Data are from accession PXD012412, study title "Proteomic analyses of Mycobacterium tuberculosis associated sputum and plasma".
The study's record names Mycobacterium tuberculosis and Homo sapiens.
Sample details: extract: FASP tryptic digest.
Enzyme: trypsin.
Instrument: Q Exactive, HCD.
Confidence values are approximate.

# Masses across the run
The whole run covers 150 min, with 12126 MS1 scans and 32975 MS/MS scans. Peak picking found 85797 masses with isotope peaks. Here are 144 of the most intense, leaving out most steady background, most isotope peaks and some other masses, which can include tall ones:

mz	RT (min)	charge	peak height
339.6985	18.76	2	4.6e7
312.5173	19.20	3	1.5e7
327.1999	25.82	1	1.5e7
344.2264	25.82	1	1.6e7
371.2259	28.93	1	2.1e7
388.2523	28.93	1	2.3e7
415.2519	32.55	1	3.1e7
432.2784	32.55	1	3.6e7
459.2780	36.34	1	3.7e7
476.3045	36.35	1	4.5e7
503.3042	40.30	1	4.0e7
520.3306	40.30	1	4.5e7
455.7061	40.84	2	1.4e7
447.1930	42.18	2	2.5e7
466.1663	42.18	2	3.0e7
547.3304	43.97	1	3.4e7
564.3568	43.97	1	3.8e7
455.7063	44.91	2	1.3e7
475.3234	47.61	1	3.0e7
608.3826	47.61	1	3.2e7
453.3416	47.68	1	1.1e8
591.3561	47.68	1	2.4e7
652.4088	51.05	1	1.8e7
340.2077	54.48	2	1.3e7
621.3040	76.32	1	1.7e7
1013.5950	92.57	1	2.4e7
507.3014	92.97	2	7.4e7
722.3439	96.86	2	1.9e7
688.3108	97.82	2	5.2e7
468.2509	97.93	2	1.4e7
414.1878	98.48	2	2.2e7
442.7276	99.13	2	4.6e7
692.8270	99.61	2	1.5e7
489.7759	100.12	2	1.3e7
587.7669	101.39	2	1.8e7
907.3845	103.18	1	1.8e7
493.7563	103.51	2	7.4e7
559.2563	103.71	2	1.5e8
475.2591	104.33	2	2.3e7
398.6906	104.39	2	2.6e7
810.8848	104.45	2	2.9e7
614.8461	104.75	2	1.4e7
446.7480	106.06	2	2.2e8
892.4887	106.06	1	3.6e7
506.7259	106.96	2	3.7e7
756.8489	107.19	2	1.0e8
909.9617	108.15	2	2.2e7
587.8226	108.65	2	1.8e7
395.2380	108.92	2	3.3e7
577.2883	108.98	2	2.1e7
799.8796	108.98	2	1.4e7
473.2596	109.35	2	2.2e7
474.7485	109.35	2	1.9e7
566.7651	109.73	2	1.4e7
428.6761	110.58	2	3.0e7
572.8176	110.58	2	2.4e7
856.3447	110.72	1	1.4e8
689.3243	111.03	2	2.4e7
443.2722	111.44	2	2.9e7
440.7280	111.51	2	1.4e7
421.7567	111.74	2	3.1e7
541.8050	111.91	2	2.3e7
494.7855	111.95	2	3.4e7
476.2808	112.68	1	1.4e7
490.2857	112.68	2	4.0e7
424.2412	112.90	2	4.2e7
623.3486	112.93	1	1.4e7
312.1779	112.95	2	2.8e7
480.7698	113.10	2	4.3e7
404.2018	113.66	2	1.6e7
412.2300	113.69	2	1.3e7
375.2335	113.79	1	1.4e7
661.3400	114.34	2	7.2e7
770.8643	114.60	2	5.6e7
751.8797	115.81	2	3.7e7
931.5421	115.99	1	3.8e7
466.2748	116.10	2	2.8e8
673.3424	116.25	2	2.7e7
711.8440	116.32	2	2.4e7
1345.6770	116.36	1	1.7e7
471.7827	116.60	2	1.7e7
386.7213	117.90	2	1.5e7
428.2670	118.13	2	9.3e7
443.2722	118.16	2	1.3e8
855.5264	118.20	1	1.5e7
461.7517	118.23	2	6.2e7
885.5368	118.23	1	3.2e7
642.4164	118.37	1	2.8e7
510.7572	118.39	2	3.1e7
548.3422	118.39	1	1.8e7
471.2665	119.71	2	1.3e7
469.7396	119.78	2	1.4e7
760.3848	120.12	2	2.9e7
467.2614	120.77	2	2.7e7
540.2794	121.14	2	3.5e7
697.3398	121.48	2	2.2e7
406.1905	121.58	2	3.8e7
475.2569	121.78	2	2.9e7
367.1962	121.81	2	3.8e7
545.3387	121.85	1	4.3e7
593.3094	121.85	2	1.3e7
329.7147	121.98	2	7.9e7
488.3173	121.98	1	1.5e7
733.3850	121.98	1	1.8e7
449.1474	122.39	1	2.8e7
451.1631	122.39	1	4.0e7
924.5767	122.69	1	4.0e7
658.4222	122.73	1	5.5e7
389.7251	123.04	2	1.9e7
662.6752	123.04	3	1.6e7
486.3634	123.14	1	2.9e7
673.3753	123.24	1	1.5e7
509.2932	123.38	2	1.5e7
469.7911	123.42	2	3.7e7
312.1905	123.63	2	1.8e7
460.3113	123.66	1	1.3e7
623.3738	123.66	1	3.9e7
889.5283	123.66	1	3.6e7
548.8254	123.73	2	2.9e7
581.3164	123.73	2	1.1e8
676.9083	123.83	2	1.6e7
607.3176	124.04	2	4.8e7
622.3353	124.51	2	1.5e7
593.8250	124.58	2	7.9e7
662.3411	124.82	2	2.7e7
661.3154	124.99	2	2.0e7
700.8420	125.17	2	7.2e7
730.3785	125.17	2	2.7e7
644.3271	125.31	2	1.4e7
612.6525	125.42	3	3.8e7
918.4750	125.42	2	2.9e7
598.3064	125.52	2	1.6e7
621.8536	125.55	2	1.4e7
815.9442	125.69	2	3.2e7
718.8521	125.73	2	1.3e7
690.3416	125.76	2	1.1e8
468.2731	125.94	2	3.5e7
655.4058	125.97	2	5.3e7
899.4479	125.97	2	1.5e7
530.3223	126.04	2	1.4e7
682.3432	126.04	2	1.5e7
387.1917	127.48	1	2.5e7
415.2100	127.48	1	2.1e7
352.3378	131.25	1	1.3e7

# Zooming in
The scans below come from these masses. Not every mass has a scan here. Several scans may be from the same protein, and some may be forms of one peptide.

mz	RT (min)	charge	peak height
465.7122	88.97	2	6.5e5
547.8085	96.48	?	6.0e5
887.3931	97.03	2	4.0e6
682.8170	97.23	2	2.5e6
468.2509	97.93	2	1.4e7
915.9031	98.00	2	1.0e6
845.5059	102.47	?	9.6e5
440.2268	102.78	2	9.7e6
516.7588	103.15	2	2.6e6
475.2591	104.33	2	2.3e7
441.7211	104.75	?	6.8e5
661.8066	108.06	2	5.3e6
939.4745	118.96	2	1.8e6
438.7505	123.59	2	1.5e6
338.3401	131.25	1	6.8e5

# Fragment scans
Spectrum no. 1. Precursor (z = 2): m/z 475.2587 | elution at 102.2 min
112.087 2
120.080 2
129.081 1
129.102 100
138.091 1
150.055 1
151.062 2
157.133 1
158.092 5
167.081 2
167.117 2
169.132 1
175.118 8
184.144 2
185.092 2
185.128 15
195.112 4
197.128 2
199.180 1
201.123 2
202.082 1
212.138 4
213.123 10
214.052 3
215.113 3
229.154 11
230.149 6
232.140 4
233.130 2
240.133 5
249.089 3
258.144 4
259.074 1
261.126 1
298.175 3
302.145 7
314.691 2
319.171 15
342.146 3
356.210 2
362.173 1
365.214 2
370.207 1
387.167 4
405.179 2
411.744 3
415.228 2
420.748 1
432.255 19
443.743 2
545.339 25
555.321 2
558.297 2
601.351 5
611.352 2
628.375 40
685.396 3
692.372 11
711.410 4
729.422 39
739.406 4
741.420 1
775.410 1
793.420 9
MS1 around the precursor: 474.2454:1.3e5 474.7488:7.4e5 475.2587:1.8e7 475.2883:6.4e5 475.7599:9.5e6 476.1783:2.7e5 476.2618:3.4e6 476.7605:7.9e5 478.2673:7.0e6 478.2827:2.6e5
What it could be: {"[+57.0215]-VTM[+15.9949]LISGR": "90%"}
Fragment matches:
- 129.102: a1
- 628.375: y6-CH4SO
- 729.422: y7-CH4SO
- 545.339: y5
- 432.255: y4
- 319.171: y3
- 692.372: y6
- 793.420: y7
- 175.118: y1
- 302.145: y3-NH3
- 230.149: a2
- 240.133: b2-H2O
- 158.092: y1-NH3
- 258.144: b2
- 387.167: b3-H2O
- 232.140: y2
- 249.089: internal-TM[+15.9949]
- 215.113: y2-NH3
- 415.228: y4-NH3
- 233.130: internal-M[+15.9949]L-CO
- 112.087: R-NH3 immonium
- 405.179: b3
- 201.123: internal-IS
- 261.126: internal-M[+15.9949]L
- 362.173: internal-TM[+15.9949]L

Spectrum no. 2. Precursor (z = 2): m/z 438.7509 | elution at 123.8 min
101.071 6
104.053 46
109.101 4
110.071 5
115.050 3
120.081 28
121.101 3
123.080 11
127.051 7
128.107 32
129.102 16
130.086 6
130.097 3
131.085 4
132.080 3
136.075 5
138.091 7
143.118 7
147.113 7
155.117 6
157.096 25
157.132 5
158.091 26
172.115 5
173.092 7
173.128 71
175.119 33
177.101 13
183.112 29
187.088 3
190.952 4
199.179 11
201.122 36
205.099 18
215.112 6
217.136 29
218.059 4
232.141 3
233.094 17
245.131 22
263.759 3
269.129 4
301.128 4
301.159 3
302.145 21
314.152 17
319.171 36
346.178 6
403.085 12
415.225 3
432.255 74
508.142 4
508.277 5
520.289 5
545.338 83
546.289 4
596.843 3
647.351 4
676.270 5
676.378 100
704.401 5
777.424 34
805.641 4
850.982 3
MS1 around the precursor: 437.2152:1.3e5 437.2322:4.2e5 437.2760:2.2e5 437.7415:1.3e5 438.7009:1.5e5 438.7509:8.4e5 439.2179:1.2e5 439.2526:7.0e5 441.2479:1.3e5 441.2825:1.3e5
Compared with scan 1, this peptide measures about 73.02 Da lighter. The peaks in common include that scan's y1, y2, y3, y4 and y5.
What it could be: {"VTMLISGR": "99%"}
Fragment matches:
- 676.378: y6
- 545.338: y5
- 432.255: y4
- 173.128: a2
- 104.053: M immonium
- 319.171: y3
- 201.122: b2
- 777.424: y7
- 175.119: y1
- 217.136: internal-ML-CO
- 183.112: b2-H2O
- 158.091: y1-NH3
- 245.131: internal-ML
- 302.145: y3-NH3
- 205.099: internal-TM-CO
- 233.094: internal-TM
- 314.152: b3-H2O
- 215.112: y2-NH3
- 346.178: internal-TML
- 415.225: y4-NH3
- 232.141: y2
- 301.159: y3-H2O

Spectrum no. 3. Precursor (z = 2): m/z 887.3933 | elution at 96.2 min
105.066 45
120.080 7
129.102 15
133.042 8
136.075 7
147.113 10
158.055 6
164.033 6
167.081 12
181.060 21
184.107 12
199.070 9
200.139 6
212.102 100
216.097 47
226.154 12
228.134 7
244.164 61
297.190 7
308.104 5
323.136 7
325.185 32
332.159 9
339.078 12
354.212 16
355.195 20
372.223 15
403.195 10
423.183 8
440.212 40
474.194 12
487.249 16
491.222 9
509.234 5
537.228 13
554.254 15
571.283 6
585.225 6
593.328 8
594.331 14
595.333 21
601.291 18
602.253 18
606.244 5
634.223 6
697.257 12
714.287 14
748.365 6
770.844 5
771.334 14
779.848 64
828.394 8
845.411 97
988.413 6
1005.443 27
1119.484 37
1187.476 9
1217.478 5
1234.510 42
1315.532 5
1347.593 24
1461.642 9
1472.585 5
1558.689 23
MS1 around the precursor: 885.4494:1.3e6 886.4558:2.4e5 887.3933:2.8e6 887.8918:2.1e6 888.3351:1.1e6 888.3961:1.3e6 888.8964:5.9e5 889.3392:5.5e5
What it could be: {"SQPNLDNC[+57.0215]PFNDQPK": "99%"}
Fragment matches:
- 212.102: internal-PN
- 845.411: y7
- 779.848: y13++
- 244.164: y2
- 216.097: b2
- 1234.510: y10
- 440.212: internal-PNLD
- 1119.484: y9
- 325.185: internal-PNL
- 1005.443: y8
- 1347.593: y11
- 1558.689: y13
- 355.195: y3-NH3
- 601.291: y5
- 602.253: internal-PFNDQ
- 487.249: y4
- 354.212: y3-H2O
- 129.102: y1-H2O
- 554.254: internal-PNLDN
- 372.223: y3
- 771.334: y13-NH3++
- 714.287: internal-PNLDNC[+57.0215]
- 184.107: internal-PN-CO
- 226.154: y2-H2O
- 474.194: internal-PFND
- 147.113: y1
- 1461.642: y12
- 199.070: b2-NH3
- 133.042: C(cam) immonium
- 228.134: internal-NL
- 120.080: F immonium
- 200.139: internal-NL-CO
- 988.413: y8-NH3
- 748.365: y6
- 1217.478: y10-NH3
- 770.844: y13-H2O++

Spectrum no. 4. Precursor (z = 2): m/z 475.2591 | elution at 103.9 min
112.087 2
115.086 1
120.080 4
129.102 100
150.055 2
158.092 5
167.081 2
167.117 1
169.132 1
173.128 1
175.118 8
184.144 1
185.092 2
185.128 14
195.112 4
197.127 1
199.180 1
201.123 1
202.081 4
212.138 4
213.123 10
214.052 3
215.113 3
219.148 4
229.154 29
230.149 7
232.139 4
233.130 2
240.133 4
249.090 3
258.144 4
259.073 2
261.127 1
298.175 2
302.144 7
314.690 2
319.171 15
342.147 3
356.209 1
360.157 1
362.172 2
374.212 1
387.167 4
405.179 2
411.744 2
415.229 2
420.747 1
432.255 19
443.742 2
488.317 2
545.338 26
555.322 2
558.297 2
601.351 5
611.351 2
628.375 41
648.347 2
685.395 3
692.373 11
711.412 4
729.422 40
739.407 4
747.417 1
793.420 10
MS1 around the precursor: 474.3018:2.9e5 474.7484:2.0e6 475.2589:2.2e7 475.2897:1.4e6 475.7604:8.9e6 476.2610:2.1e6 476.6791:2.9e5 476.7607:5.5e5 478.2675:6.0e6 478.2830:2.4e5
The same precursor as scan 1, but 2 min later. The peaks in common include scan 1's b3, y1, y2, y3, y4, y5, y6 and y7.
What it could be: {"[+57.0215]-VTM[+15.9949]LISGR": "90%"}
Fragment matches:
- 129.102: a1
- 628.375: y6-CH4SO
- 729.422: y7-CH4SO
- 545.338: y5
- 432.255: y4
- 319.171: y3
- 692.373: y6
- 793.420: y7
- 175.118: y1
- 302.144: y3-NH3
- 230.149: a2
- 158.092: y1-NH3
- 387.167: b3-H2O
- 240.133: b2-H2O
- 258.144: b2
- 232.139: y2
- 249.090: internal-TM[+15.9949]
- 215.113: y2-NH3
- 405.179: b3
- 233.130: internal-M[+15.9949]L-CO
- 415.229: y4-NH3
- 362.172: internal-TM[+15.9949]L
- 112.087: R-NH3 immonium
- 173.128: internal-IS-CO
- 374.212: internal-M[+15.9949]LI
- 201.123: internal-IS
- 261.127: internal-M[+15.9949]L

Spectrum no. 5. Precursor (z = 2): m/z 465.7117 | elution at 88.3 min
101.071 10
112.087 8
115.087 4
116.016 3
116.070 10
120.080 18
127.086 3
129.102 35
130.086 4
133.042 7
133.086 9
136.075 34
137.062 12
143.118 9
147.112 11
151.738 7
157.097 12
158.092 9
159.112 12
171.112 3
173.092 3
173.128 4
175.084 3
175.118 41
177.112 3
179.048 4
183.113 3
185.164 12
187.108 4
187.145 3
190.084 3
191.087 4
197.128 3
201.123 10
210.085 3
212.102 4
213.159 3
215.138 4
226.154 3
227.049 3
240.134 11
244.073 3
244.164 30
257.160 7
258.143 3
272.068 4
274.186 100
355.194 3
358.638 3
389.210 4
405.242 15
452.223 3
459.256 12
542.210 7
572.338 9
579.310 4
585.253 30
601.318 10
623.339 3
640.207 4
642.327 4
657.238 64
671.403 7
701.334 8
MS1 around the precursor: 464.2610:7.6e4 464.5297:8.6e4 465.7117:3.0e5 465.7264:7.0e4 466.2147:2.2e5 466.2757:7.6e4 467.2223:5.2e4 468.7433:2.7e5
What it could be: {"C[+39.9949]QNRDVR": "50%"}
Fragment matches:
- 274.186: y2
- 657.238: b5
- 175.118: y1
- 101.071: Q immonium
- 158.092: y1-NH3
- 112.087: R-NH3 immonium
- 257.160: y2-NH3
- 542.210: b4
- 272.068: b2
- 389.210: y3
- 640.207: b5-NH3
- 642.327: y5-NH3
- 244.073: a2
- 116.016: a1

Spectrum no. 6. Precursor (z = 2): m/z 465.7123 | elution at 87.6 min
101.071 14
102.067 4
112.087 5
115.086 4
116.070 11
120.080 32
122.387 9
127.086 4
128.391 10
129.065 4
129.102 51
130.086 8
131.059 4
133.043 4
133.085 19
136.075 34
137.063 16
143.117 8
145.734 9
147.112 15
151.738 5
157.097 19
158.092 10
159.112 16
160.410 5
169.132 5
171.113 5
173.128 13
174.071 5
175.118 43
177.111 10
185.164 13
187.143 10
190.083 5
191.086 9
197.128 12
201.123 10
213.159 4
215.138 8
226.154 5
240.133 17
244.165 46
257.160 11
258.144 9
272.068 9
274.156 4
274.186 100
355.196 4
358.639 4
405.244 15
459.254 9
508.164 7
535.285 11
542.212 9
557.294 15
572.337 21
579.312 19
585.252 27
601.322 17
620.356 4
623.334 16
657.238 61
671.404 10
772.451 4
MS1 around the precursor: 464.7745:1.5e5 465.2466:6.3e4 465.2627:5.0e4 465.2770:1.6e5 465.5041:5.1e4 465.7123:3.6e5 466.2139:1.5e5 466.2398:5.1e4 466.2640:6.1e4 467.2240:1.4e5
What it could be: {"C[+57.0215]QN[-17.0265]RDVR": "15%", "C[+57.0215]Q[-17.0265]NRDVR": "10%"}
Too few site-determining ions to place the modification firmly.
Fragment matches (first sequence):
- 274.186: y2
- 657.238: b5
- 175.118: y1
- 101.071: Q immonium
- 257.160: y2-NH3
- 158.092: y1-NH3
- 542.212: b4
- 272.068: b2-NH3
- 112.087: R-NH3 immonium
- 133.043: a1

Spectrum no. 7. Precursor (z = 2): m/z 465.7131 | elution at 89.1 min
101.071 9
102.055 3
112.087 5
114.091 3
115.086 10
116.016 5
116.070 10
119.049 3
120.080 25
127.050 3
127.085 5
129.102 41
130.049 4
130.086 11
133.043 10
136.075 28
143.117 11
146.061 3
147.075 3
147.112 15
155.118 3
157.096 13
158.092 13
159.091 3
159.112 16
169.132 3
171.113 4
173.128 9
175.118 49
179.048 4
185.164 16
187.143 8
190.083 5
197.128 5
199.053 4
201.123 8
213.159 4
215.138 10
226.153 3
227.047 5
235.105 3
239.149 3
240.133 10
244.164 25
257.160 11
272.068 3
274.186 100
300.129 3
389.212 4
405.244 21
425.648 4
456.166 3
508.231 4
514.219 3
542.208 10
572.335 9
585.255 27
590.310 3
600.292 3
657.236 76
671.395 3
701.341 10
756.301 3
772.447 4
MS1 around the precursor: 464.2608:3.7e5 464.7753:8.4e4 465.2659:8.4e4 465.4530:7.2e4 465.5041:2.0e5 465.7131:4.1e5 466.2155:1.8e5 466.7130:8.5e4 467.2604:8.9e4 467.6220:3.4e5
What it could be: {"C[+57.0215]QN[-17.0265]RDVR": "20%", "C[+57.0215]Q[-17.0265]NRDVR": "15%"}
Too few site-determining ions to place the modification firmly.
Fragment matches (first sequence):
- 274.186: y2
- 657.236: b5
- 175.118: y1
- 158.092: y1-NH3
- 257.160: y2-NH3
- 133.043: a1
- 542.208: b4
- 101.071: Q immonium
- 112.087: R-NH3 immonium
- 389.212: y3
- 756.301: b6
- 272.068: b2-NH3
- 514.219: a4

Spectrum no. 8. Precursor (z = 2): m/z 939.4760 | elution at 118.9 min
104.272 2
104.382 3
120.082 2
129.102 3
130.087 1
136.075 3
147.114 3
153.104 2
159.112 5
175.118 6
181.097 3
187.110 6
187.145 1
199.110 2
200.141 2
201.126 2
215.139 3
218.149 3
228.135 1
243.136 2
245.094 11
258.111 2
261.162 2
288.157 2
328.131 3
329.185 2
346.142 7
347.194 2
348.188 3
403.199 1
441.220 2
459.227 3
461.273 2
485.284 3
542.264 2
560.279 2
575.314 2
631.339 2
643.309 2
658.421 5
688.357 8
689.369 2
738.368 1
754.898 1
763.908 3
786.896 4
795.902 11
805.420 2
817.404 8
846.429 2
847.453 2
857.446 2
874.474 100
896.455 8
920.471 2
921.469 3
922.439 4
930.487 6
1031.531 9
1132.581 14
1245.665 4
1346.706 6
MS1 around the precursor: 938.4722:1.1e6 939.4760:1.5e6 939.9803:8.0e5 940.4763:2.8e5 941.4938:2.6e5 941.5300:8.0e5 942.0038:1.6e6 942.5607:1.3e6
What it could be: {"SVTPM[+15.9949]TLTTLEGGNLEAK": "98%"}
Fragment matches:
- 1132.581: y11
- 795.902: y15++
- 1031.531: y10
- 817.404: y8
- 688.357: y7
- 346.142: internal-TPM[+15.9949]
- 930.487: y9
- 187.110: b2
- 1346.706: y13
- 159.112: a2
- 1245.665: y12
- 786.896: y15-H2O++
- 328.131: internal-TPM[+15.9949]-H2O
- 218.149: y2
- 147.114: y1
- 459.227: internal-PM[+15.9949]TL
- 763.908: y15-CH4SO++
- 129.102: y1-H2O
- 329.185: y3-H2O
- 288.157: b3
- 631.339: y6
- 201.126: y2-NH3
- 200.141: y2-H2O
- 347.194: y3
- 846.429: y16++
- 738.368: y14-H2O++
- 130.087: y1-NH3

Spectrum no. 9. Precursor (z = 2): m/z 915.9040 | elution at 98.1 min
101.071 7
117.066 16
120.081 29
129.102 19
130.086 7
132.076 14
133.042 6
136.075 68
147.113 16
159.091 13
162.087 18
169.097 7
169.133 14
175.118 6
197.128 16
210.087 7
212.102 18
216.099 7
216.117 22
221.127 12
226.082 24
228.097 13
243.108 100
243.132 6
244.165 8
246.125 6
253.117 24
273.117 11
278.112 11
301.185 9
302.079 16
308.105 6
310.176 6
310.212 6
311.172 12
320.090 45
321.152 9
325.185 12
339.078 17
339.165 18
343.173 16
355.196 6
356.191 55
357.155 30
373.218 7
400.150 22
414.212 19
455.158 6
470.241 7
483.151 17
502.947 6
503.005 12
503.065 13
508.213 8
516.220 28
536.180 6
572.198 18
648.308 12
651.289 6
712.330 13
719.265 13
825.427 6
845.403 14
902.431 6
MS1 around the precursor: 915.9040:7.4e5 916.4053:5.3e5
What it could be: {"[+57.0215]-SQPNLDNC[+57.0215]PFNDQPK": "35%"}
Fragment matches:
- 120.081: F immonium
- 129.102: y1-H2O
- 414.212: y7-H2O++
- 147.113: y1
- 117.066: a1
- 845.403: y7
- 712.330: b6
- 273.117: b2
- 244.165: y2
- 130.086: y1-NH3
- 101.071: Q immonium
- 133.042: C(cam) immonium
- 355.196: y3-NH3

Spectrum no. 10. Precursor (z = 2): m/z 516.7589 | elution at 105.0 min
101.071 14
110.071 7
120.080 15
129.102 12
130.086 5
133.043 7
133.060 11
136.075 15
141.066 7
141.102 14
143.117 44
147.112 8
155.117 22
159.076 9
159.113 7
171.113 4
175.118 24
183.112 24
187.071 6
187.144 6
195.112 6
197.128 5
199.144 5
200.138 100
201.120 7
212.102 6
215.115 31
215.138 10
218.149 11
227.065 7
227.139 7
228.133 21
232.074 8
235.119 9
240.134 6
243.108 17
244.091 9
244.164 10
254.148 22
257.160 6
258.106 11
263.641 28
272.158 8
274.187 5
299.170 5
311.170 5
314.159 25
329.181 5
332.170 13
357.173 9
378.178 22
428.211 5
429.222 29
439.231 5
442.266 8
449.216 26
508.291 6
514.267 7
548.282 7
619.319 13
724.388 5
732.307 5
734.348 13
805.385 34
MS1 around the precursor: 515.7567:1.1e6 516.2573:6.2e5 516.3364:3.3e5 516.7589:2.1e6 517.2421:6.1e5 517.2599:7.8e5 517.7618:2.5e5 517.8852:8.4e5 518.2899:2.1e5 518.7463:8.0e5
What it could be: {"NIADAVAC[+57.0215]AK": "99%"}
Fragment matches:
- 200.138: a2
- 805.385: y8
- 449.216: y4
- 378.178: y3
- 228.133: b2
- 734.348: y7
- 619.319: y6
- 129.102: y1-H2O
- 258.106: internal-ADA
- 218.149: y2
- 357.173: internal-ADAV
- 147.112: y1
- 201.120: y2-NH3
- 133.043: C(cam) immonium
- 548.282: y5
- 130.086: y1-NH3
- 299.170: b3

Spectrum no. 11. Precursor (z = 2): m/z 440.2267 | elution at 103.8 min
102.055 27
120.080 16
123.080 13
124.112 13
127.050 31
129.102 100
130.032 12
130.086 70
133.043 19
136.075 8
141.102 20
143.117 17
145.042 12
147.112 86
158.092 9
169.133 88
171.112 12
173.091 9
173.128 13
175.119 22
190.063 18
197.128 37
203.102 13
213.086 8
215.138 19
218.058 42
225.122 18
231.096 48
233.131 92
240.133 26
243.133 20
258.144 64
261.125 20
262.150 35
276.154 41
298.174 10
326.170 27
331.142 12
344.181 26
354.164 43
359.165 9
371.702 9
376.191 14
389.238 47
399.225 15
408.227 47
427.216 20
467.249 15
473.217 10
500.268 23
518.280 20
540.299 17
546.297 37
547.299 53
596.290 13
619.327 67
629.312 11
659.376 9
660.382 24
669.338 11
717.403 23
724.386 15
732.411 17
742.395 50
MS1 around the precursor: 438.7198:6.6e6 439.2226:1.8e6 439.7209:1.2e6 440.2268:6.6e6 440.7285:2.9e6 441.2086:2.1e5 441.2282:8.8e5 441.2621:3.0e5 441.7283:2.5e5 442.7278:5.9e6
What it could be: {"M[+15.9949]LTELEK": "99%"}
Fragment matches:
- 129.102: y1-H2O
- 233.131: a2
- 147.112: y1
- 130.086: y1-NH3
- 619.327: y5
- 258.144: y2-H2O
- 408.227: precursor-CH4SO++
- 389.238: y3
- 276.154: y2
- 197.128: b2-CH4SO
- 326.170: internal-LTE-H2O
- 102.055: E immonium
- 344.181: internal-LTE
- 500.268: y4-H2O
- 518.280: y4
- 427.216: b4-CH4SO
- 261.125: b2
- 540.299: b5-CH4SO
- 732.411: y6
- 298.174: b3-CH4SO

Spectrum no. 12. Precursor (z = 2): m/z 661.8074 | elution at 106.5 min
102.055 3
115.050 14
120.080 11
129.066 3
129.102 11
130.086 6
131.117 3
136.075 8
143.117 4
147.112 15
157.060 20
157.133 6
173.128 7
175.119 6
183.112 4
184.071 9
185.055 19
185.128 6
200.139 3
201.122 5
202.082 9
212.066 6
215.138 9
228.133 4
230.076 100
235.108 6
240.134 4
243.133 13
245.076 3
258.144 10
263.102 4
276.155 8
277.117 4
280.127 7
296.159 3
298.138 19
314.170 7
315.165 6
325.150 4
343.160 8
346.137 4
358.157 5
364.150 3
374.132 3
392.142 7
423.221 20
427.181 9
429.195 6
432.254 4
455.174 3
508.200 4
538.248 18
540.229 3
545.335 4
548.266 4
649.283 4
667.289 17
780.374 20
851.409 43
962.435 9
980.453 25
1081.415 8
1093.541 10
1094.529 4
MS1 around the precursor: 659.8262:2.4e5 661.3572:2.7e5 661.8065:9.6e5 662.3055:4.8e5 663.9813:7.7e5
What it could be: {"NN[+0.9840]LEALEDFEK": "70%", "N[+0.9840]NLEALEDFEK": "25%"}
Too few site-determining ions to place the modification firmly.
Fragment matches (first sequence):
- 230.076: b2
- 851.409: y7
- 980.453: y8
- 780.374: y6
- 423.221: y3
- 538.248: y4
- 667.289: y5
- 147.112: y1
- 243.133: internal-LE
- 120.080: F immonium
- 129.102: y1-H2O
- 258.144: y2-H2O
- 1093.541: y9
- 962.435: y8-H2O
- 215.138: internal-LE-CO
- 202.082: a2
- 343.160: b3
- 276.155: y2
- 392.142: internal-EDF
- 314.170: internal-LEA
- 185.128: internal-AL
- 130.086: y1-NH3
- 212.066: b2-H2O
- 429.195: internal-N[+0.9840]LEA
- 157.133: internal-AL-CO
- 315.165: a3
- 235.108: internal-DF-CO
- 358.157: internal-N[+0.9840]LE
- 277.117: internal-FE
- 263.102: internal-DF
- 649.283: y5-H2O
- 325.150: b3-H2O
- 102.055: E immonium
- 245.076: internal-ED
- 455.174: b4-NH3
- 374.132: internal-EDF-H2O
- 296.159: internal-LEA-H2O

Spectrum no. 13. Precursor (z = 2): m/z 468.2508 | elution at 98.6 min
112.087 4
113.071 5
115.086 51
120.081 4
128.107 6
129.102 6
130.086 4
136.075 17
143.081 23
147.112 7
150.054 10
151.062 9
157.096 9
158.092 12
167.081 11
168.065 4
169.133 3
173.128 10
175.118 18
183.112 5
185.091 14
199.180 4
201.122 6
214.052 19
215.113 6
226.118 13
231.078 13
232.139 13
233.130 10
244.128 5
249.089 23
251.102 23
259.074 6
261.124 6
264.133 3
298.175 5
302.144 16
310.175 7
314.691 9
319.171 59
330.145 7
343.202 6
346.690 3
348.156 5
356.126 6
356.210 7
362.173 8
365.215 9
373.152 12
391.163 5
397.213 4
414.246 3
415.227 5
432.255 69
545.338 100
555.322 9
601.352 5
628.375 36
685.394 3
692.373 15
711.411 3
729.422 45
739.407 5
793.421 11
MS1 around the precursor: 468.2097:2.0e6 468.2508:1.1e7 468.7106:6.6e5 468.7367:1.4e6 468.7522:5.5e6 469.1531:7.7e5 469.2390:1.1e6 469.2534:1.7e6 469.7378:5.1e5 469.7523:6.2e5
Relative to scan 1, the neutral mass is about 14.02 Da lighter. Shared peaks include scan 1's y1, y2, y3, y4, y5, y6 and y7. Moved by the same mass: scan 1's b2 to 244.128, b3 to 391.163.
What it could be: {"[+43.0058]-VTM[+15.9949]LISGR": "90%"}
Fragment matches:
- 545.338: y5
- 432.255: y4
- 319.171: y3
- 115.086: a1
- 729.422: y7-CH4SO
- 628.375: y6-CH4SO
- 143.081: b1
- 249.089: internal-TM[+15.9949]
- 175.118: y1
- 302.144: y3-NH3
- 692.373: y6
- 226.118: b2-H2O
- 231.078: internal-TM[+15.9949]-H2O
- 232.139: y2
- 373.152: b3-H2O
- 158.092: y1-NH3
- 793.421: y7
- 173.128: internal-IS-CO
- 233.130: internal-M[+15.9949]L-CO
- 314.691: y6-CH4SO++
- 365.215: y7-CH4SO++
- 362.173: internal-TM[+15.9949]L
- 215.113: y2-NH3
- 201.122: internal-IS
- 261.124: internal-M[+15.9949]L
- 391.163: b3
- 244.128: b2
- 183.112: internal-IS-H2O
- 415.227: y4-NH3
- 397.213: y7++
- 112.087: R-NH3 immonium
- 346.690: y6++
- 414.246: y4-H2O

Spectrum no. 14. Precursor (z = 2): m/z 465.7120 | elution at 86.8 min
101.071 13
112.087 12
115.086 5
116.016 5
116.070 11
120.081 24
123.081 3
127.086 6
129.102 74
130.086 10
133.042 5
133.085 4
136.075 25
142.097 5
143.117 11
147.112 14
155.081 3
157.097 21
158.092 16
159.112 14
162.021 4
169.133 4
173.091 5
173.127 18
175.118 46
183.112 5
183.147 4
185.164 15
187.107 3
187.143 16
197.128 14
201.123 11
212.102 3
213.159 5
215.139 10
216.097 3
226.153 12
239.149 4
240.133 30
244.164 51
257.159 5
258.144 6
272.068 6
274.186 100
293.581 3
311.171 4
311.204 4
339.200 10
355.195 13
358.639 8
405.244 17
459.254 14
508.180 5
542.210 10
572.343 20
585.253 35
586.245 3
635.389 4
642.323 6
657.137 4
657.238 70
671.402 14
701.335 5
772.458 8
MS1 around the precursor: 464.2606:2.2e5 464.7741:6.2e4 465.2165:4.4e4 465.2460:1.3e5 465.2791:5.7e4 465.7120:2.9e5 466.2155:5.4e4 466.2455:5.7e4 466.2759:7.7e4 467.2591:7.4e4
What it could be: {"C[+39.9949]QNRDVR": "55%"}
Fragment matches:
- 274.186: y2
- 657.238: b5
- 175.118: y1
- 158.092: y1-NH3
- 101.071: Q immonium
- 112.087: R-NH3 immonium
- 542.210: b4
- 272.068: b2
- 642.323: y5-NH3
- 257.159: y2-NH3
- 116.016: a1

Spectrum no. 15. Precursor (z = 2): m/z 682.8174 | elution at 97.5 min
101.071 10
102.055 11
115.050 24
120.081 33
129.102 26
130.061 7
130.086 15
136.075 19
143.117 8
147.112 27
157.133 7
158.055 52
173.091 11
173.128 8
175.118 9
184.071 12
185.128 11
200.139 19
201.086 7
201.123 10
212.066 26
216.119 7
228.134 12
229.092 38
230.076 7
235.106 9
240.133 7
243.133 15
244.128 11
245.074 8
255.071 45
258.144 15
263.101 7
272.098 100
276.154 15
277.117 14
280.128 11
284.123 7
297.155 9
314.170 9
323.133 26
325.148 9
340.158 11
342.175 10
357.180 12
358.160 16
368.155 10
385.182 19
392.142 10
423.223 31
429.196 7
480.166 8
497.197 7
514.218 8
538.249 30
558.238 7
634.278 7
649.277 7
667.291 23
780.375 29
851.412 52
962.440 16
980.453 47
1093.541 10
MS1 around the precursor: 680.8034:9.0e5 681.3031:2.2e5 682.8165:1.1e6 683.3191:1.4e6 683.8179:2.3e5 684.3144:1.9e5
What it could be: {"[+43.0058]-NNLEALEDFEK": "85%"}
Fragment matches:
- 272.098: b2
- 851.412: y7
- 158.055: b1
- 980.453: y8
- 255.071: b2-NH3
- 120.081: F immonium
- 423.223: y3
- 538.249: y4
- 780.375: y6
- 147.112: y1
- 129.102: y1-H2O
- 667.291: y5
- 385.182: b3
- 200.139: internal-NL-CO
- 358.160: internal-LED
- 962.440: y8-H2O
- 130.086: y1-NH3
- 243.133: internal-LE
- 258.144: y2-H2O
- 276.154: y2
- 277.117: internal-FE
- 228.134: internal-NL
- 102.055: E immonium
- 173.091: internal-EA-CO
- 185.128: internal-AL
- 1093.541: y9
- 368.155: b3-NH3
- 392.142: internal-EDF
- 314.170: internal-LEA
- 235.106: internal-DF-CO
- 245.074: internal-ED
- 157.133: internal-AL-CO
- 201.086: internal-EA
- 263.101: internal-DF
- 497.197: b4-NH3
- 649.277: y5-H2O
- 429.196: internal-ALED
- 130.061: a1

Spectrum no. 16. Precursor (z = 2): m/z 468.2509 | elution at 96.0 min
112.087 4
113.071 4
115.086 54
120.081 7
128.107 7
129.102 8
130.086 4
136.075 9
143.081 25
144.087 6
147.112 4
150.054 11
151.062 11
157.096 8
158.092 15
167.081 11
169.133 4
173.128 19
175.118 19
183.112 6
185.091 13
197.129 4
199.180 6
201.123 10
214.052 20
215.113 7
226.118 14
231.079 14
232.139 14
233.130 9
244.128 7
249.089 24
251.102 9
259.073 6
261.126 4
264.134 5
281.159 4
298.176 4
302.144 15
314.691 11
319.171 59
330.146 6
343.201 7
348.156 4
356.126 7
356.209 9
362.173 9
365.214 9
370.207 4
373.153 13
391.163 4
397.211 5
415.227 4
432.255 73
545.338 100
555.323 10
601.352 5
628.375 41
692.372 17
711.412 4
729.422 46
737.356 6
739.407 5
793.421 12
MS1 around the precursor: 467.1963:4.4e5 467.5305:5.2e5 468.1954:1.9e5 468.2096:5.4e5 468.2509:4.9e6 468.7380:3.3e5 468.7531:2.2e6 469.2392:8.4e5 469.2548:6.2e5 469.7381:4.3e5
The same precursor as scan 13, but 3 min earlier. Recurring here: scan 13's y1, y2, y3, y4, y5, y6, y7 and y7++.
What it could be: {"[+43.0058]-VTM[+15.9949]LISGR": "90%"}
Fragment matches:
- 545.338: y5
- 432.255: y4
- 319.171: y3
- 115.086: a1
- 729.422: y7-CH4SO
- 628.375: y6-CH4SO
- 143.081: b1
- 249.089: internal-TM[+15.9949]
- 173.128: internal-IS-CO
- 175.118: y1
- 692.372: y6
- 302.144: y3-NH3
- 158.092: y1-NH3
- 226.118: b2-H2O
- 232.139: y2
- 231.079: internal-TM[+15.9949]-H2O
- 373.153: b3-H2O
- 793.421: y7
- 201.123: internal-IS
- 365.214: y7-CH4SO++
- 233.130: internal-M[+15.9949]L-CO
- 362.173: internal-TM[+15.9949]L
- 215.113: y2-NH3
- 244.128: b2
- 183.112: internal-IS-H2O
- 397.211: y7++
- 261.126: internal-M[+15.9949]L
- 415.227: y4-NH3
- 112.087: R-NH3 immonium
- 391.163: b3

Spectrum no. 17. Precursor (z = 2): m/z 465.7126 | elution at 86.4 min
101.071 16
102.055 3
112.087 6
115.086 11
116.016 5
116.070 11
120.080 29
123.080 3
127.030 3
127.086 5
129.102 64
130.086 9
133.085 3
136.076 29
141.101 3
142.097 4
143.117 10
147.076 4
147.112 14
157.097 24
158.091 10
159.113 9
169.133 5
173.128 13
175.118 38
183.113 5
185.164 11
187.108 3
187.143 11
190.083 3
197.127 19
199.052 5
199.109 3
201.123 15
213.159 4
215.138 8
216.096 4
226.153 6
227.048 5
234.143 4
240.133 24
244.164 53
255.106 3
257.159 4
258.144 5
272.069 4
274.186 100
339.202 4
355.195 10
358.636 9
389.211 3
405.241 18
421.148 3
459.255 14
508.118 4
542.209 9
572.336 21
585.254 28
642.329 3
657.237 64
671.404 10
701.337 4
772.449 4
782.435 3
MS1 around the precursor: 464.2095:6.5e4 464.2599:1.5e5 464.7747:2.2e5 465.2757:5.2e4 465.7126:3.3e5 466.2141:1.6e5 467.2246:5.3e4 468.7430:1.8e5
What it could be: {"C[+57.0215]Q[-17.0265]NRDVR": "40%", "C[+57.0215]QN[-17.0265]RDVR": "15%"}
Too few site-determining ions to place the modification firmly.
Fragment matches (first sequence):
- 274.186: y2
- 657.237: b5
- 175.118: y1
- 158.091: y1-NH3
- 542.209: b4
- 112.087: R-NH3 immonium
- 272.069: b2
- 257.159: y2-NH3
- 642.329: y5-NH3
- 389.211: y3

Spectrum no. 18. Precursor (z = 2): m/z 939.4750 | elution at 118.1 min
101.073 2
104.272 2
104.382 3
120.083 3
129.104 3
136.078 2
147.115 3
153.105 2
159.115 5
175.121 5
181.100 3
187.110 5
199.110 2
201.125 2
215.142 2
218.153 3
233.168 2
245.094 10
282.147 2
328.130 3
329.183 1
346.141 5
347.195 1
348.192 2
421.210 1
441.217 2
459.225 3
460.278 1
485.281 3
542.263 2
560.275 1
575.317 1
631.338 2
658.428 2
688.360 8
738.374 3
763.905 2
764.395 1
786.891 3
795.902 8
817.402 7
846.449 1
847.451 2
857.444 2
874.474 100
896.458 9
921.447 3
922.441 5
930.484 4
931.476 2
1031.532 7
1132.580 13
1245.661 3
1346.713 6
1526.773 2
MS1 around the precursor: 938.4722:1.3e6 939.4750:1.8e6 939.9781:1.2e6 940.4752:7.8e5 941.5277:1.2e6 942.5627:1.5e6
Same precursor as scan 8. Recurring here: scan 8's y7, y8, y9, y10, y11, y12, y13 and y15++.
What it could be: {"SVTPM[+15.9949]TLTTLEGGNLEAK": "98%"}
Fragment matches:
- 1132.580: y11
- 688.360: y7
- 795.902: y15++
- 1031.532: y10
- 817.402: y8
- 1346.713: y13
- 346.141: internal-TPM[+15.9949]
- 159.115: a2
- 930.484: y9
- 786.891: y15-H2O++
- 147.115: y1
- 218.153: y2
- 459.225: internal-PM[+15.9949]TL
- 328.130: internal-TPM[+15.9949]-H2O
- 1245.661: y12
- 738.374: y14-H2O++
- 763.905: y15-CH4SO++
- 631.338: y6
- 201.125: y2-NH3
- 329.183: y3-H2O
- 347.195: y3
- 560.275: internal-PM[+15.9949]TLT
- 460.278: y4

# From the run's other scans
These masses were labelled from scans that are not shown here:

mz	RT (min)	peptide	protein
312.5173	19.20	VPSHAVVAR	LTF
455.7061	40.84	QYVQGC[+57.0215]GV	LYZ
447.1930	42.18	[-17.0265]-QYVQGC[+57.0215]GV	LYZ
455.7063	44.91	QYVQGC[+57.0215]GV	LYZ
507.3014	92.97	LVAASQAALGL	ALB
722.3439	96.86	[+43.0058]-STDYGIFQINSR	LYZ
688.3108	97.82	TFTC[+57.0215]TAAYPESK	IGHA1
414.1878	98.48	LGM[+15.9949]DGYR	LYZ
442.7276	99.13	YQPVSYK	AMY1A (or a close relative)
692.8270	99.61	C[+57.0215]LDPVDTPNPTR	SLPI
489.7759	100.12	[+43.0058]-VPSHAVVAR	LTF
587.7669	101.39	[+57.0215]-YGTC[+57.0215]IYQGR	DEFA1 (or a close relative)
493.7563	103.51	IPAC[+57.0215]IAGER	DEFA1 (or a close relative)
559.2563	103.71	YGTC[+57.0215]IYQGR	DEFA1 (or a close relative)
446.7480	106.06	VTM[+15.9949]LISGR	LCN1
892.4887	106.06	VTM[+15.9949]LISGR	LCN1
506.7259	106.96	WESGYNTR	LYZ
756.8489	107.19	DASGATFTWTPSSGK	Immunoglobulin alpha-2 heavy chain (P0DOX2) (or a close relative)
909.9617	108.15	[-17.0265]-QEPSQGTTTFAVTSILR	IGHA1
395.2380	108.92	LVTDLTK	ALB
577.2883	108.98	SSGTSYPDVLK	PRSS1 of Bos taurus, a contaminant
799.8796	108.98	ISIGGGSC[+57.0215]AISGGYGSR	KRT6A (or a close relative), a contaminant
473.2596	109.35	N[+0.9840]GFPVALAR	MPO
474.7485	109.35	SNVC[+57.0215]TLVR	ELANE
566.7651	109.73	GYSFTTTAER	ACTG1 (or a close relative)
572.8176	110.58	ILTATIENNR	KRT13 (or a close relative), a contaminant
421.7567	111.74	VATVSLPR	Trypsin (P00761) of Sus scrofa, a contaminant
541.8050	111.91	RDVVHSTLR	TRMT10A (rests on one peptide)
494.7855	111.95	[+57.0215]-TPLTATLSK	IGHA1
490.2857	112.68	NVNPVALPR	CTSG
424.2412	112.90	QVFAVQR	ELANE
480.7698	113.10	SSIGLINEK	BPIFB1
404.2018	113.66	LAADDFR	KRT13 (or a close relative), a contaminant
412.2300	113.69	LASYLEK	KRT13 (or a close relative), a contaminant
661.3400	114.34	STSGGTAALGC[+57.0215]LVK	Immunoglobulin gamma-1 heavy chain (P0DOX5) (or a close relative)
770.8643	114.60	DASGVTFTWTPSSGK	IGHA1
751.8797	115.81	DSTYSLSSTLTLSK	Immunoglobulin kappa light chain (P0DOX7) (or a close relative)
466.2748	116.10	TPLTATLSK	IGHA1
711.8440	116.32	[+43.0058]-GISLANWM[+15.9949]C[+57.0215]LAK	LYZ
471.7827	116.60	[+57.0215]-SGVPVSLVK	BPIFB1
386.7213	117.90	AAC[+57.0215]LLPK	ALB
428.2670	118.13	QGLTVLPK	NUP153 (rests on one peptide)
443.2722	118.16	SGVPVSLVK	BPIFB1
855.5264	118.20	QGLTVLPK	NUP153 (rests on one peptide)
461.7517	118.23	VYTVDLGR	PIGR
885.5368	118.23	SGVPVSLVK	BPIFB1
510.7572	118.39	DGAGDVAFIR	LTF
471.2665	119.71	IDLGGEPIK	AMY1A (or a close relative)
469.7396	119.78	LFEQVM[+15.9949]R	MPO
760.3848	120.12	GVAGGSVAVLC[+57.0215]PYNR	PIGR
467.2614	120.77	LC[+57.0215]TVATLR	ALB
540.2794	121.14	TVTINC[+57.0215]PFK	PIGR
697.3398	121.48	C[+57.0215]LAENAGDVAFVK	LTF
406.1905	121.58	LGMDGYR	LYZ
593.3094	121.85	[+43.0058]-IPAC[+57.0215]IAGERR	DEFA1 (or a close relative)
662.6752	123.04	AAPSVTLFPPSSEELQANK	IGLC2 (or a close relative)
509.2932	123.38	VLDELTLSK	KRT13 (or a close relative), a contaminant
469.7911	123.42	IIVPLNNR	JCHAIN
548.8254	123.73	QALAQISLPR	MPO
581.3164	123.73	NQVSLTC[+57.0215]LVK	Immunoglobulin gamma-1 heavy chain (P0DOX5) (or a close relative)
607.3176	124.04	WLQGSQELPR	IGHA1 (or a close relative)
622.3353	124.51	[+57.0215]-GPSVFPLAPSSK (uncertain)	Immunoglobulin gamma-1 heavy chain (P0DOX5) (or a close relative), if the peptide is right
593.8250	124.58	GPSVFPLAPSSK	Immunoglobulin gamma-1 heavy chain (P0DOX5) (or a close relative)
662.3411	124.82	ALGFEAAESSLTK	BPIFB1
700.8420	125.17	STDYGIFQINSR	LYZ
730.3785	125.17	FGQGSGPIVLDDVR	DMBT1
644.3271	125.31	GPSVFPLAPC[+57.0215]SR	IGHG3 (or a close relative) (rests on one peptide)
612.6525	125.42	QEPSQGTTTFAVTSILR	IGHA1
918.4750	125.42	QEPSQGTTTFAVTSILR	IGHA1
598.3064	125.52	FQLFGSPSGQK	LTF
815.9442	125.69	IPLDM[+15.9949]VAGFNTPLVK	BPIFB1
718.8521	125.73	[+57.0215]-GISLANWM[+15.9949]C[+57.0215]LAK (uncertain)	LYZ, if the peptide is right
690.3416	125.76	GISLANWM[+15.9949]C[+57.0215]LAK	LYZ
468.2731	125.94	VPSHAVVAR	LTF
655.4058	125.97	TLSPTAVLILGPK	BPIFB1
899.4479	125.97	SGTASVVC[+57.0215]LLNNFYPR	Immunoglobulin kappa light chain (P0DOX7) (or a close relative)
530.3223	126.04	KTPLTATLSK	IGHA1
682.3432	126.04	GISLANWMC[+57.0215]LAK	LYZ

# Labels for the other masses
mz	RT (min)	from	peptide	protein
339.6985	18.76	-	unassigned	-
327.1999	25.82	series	likely an ethoxylated polymer, one of a series with steps of C2H4O	-
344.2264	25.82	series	likely an ethoxylated polymer, one of a series with steps of C2H4O	-
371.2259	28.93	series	likely an ethoxylated polymer, one of a series with steps of C2H4O	-
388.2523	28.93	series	likely an ethoxylated polymer, one of a series with steps of C2H4O	-
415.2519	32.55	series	likely an ethoxylated polymer, one of a series with steps of C2H4O	-
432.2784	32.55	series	likely an ethoxylated polymer, one of a series with steps of C2H4O	-
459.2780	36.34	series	likely an ethoxylated polymer, one of a series with steps of C2H4O	-
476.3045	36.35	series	likely an ethoxylated polymer, one of a series with steps of C2H4O	-
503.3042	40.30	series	likely an ethoxylated polymer, one of a series with steps of C2H4O	-
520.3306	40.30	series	likely an ethoxylated polymer, one of a series with steps of C2H4O	-
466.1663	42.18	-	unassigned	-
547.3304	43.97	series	likely an ethoxylated polymer, one of a series with steps of C2H4O	-
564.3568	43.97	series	likely an ethoxylated polymer, one of a series with steps of C2H4O	-
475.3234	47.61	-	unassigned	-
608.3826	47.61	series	likely an ethoxylated polymer, one of a series with steps of C2H4O	-
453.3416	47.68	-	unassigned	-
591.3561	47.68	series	likely an ethoxylated polymer, one of a series with steps of C2H4O	-
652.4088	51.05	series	likely an ethoxylated polymer, one of a series with steps of C2H4O	-
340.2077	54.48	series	likely an ethoxylated polymer, one of a series with steps of C2H4O	-
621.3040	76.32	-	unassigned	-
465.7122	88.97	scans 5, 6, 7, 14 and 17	C[+39.9949]QNRDVR (uncertain)	LYZ, if the peptide is right
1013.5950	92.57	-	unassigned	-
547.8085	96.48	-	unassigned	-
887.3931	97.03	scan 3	SQPNLDNC[+57.0215]PFNDQPK	CST5
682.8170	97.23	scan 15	[+43.0058]-NNLEALEDFEK	LCN1 (or a close relative)
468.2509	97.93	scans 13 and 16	[+43.0058]-VTM[+15.9949]LISGR	LCN1
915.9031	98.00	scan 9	[+57.0215]-SQPNLDNC[+57.0215]PFNDQPK (only a guess)	CST5, if the peptide is right
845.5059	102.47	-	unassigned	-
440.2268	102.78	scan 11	M[+15.9949]LTELEK	S100A8
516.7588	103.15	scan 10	NIADAVAC[+57.0215]AK	LYZ
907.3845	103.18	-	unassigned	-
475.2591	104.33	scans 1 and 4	[+57.0215]-VTM[+15.9949]LISGR	LCN1
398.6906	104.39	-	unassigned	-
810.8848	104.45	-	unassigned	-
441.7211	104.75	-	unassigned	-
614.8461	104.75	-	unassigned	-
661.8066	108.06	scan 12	NN[+0.9840]LEALEDFEK (site uncertain)	LCN1 (or a close relative)
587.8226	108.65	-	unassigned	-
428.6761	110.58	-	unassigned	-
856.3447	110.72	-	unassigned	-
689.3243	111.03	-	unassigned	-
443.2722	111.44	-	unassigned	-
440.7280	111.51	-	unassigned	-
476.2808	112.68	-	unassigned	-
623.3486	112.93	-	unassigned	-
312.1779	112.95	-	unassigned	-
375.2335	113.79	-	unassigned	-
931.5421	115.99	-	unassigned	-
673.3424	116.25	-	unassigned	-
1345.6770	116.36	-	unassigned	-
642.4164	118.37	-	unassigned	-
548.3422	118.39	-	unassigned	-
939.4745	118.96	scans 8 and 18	SVTPM[+15.9949]TLTTLEGGNLEAK	LCN1
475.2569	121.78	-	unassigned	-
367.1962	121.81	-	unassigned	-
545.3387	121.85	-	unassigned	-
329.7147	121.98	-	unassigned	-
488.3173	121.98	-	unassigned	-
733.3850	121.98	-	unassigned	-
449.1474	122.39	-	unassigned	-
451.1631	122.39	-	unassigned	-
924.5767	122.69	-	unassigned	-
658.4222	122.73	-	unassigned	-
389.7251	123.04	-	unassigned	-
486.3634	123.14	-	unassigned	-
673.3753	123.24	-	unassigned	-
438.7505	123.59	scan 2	VTMLISGR	LCN1
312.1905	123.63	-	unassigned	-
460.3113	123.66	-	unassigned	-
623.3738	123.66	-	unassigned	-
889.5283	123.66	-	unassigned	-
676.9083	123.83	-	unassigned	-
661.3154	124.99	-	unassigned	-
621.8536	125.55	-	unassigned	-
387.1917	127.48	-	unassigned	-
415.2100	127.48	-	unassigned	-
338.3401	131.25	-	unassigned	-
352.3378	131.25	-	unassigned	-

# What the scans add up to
- Scans 1, 2, 4, 8, 12, 13, 15, 16 and 18: 3 peptides of Lipocalin-1 (LCN1, P31025). These scans cover residues 53-78 and 140-150 of its 176 residues. 1 of the peptides could also come from a close relative.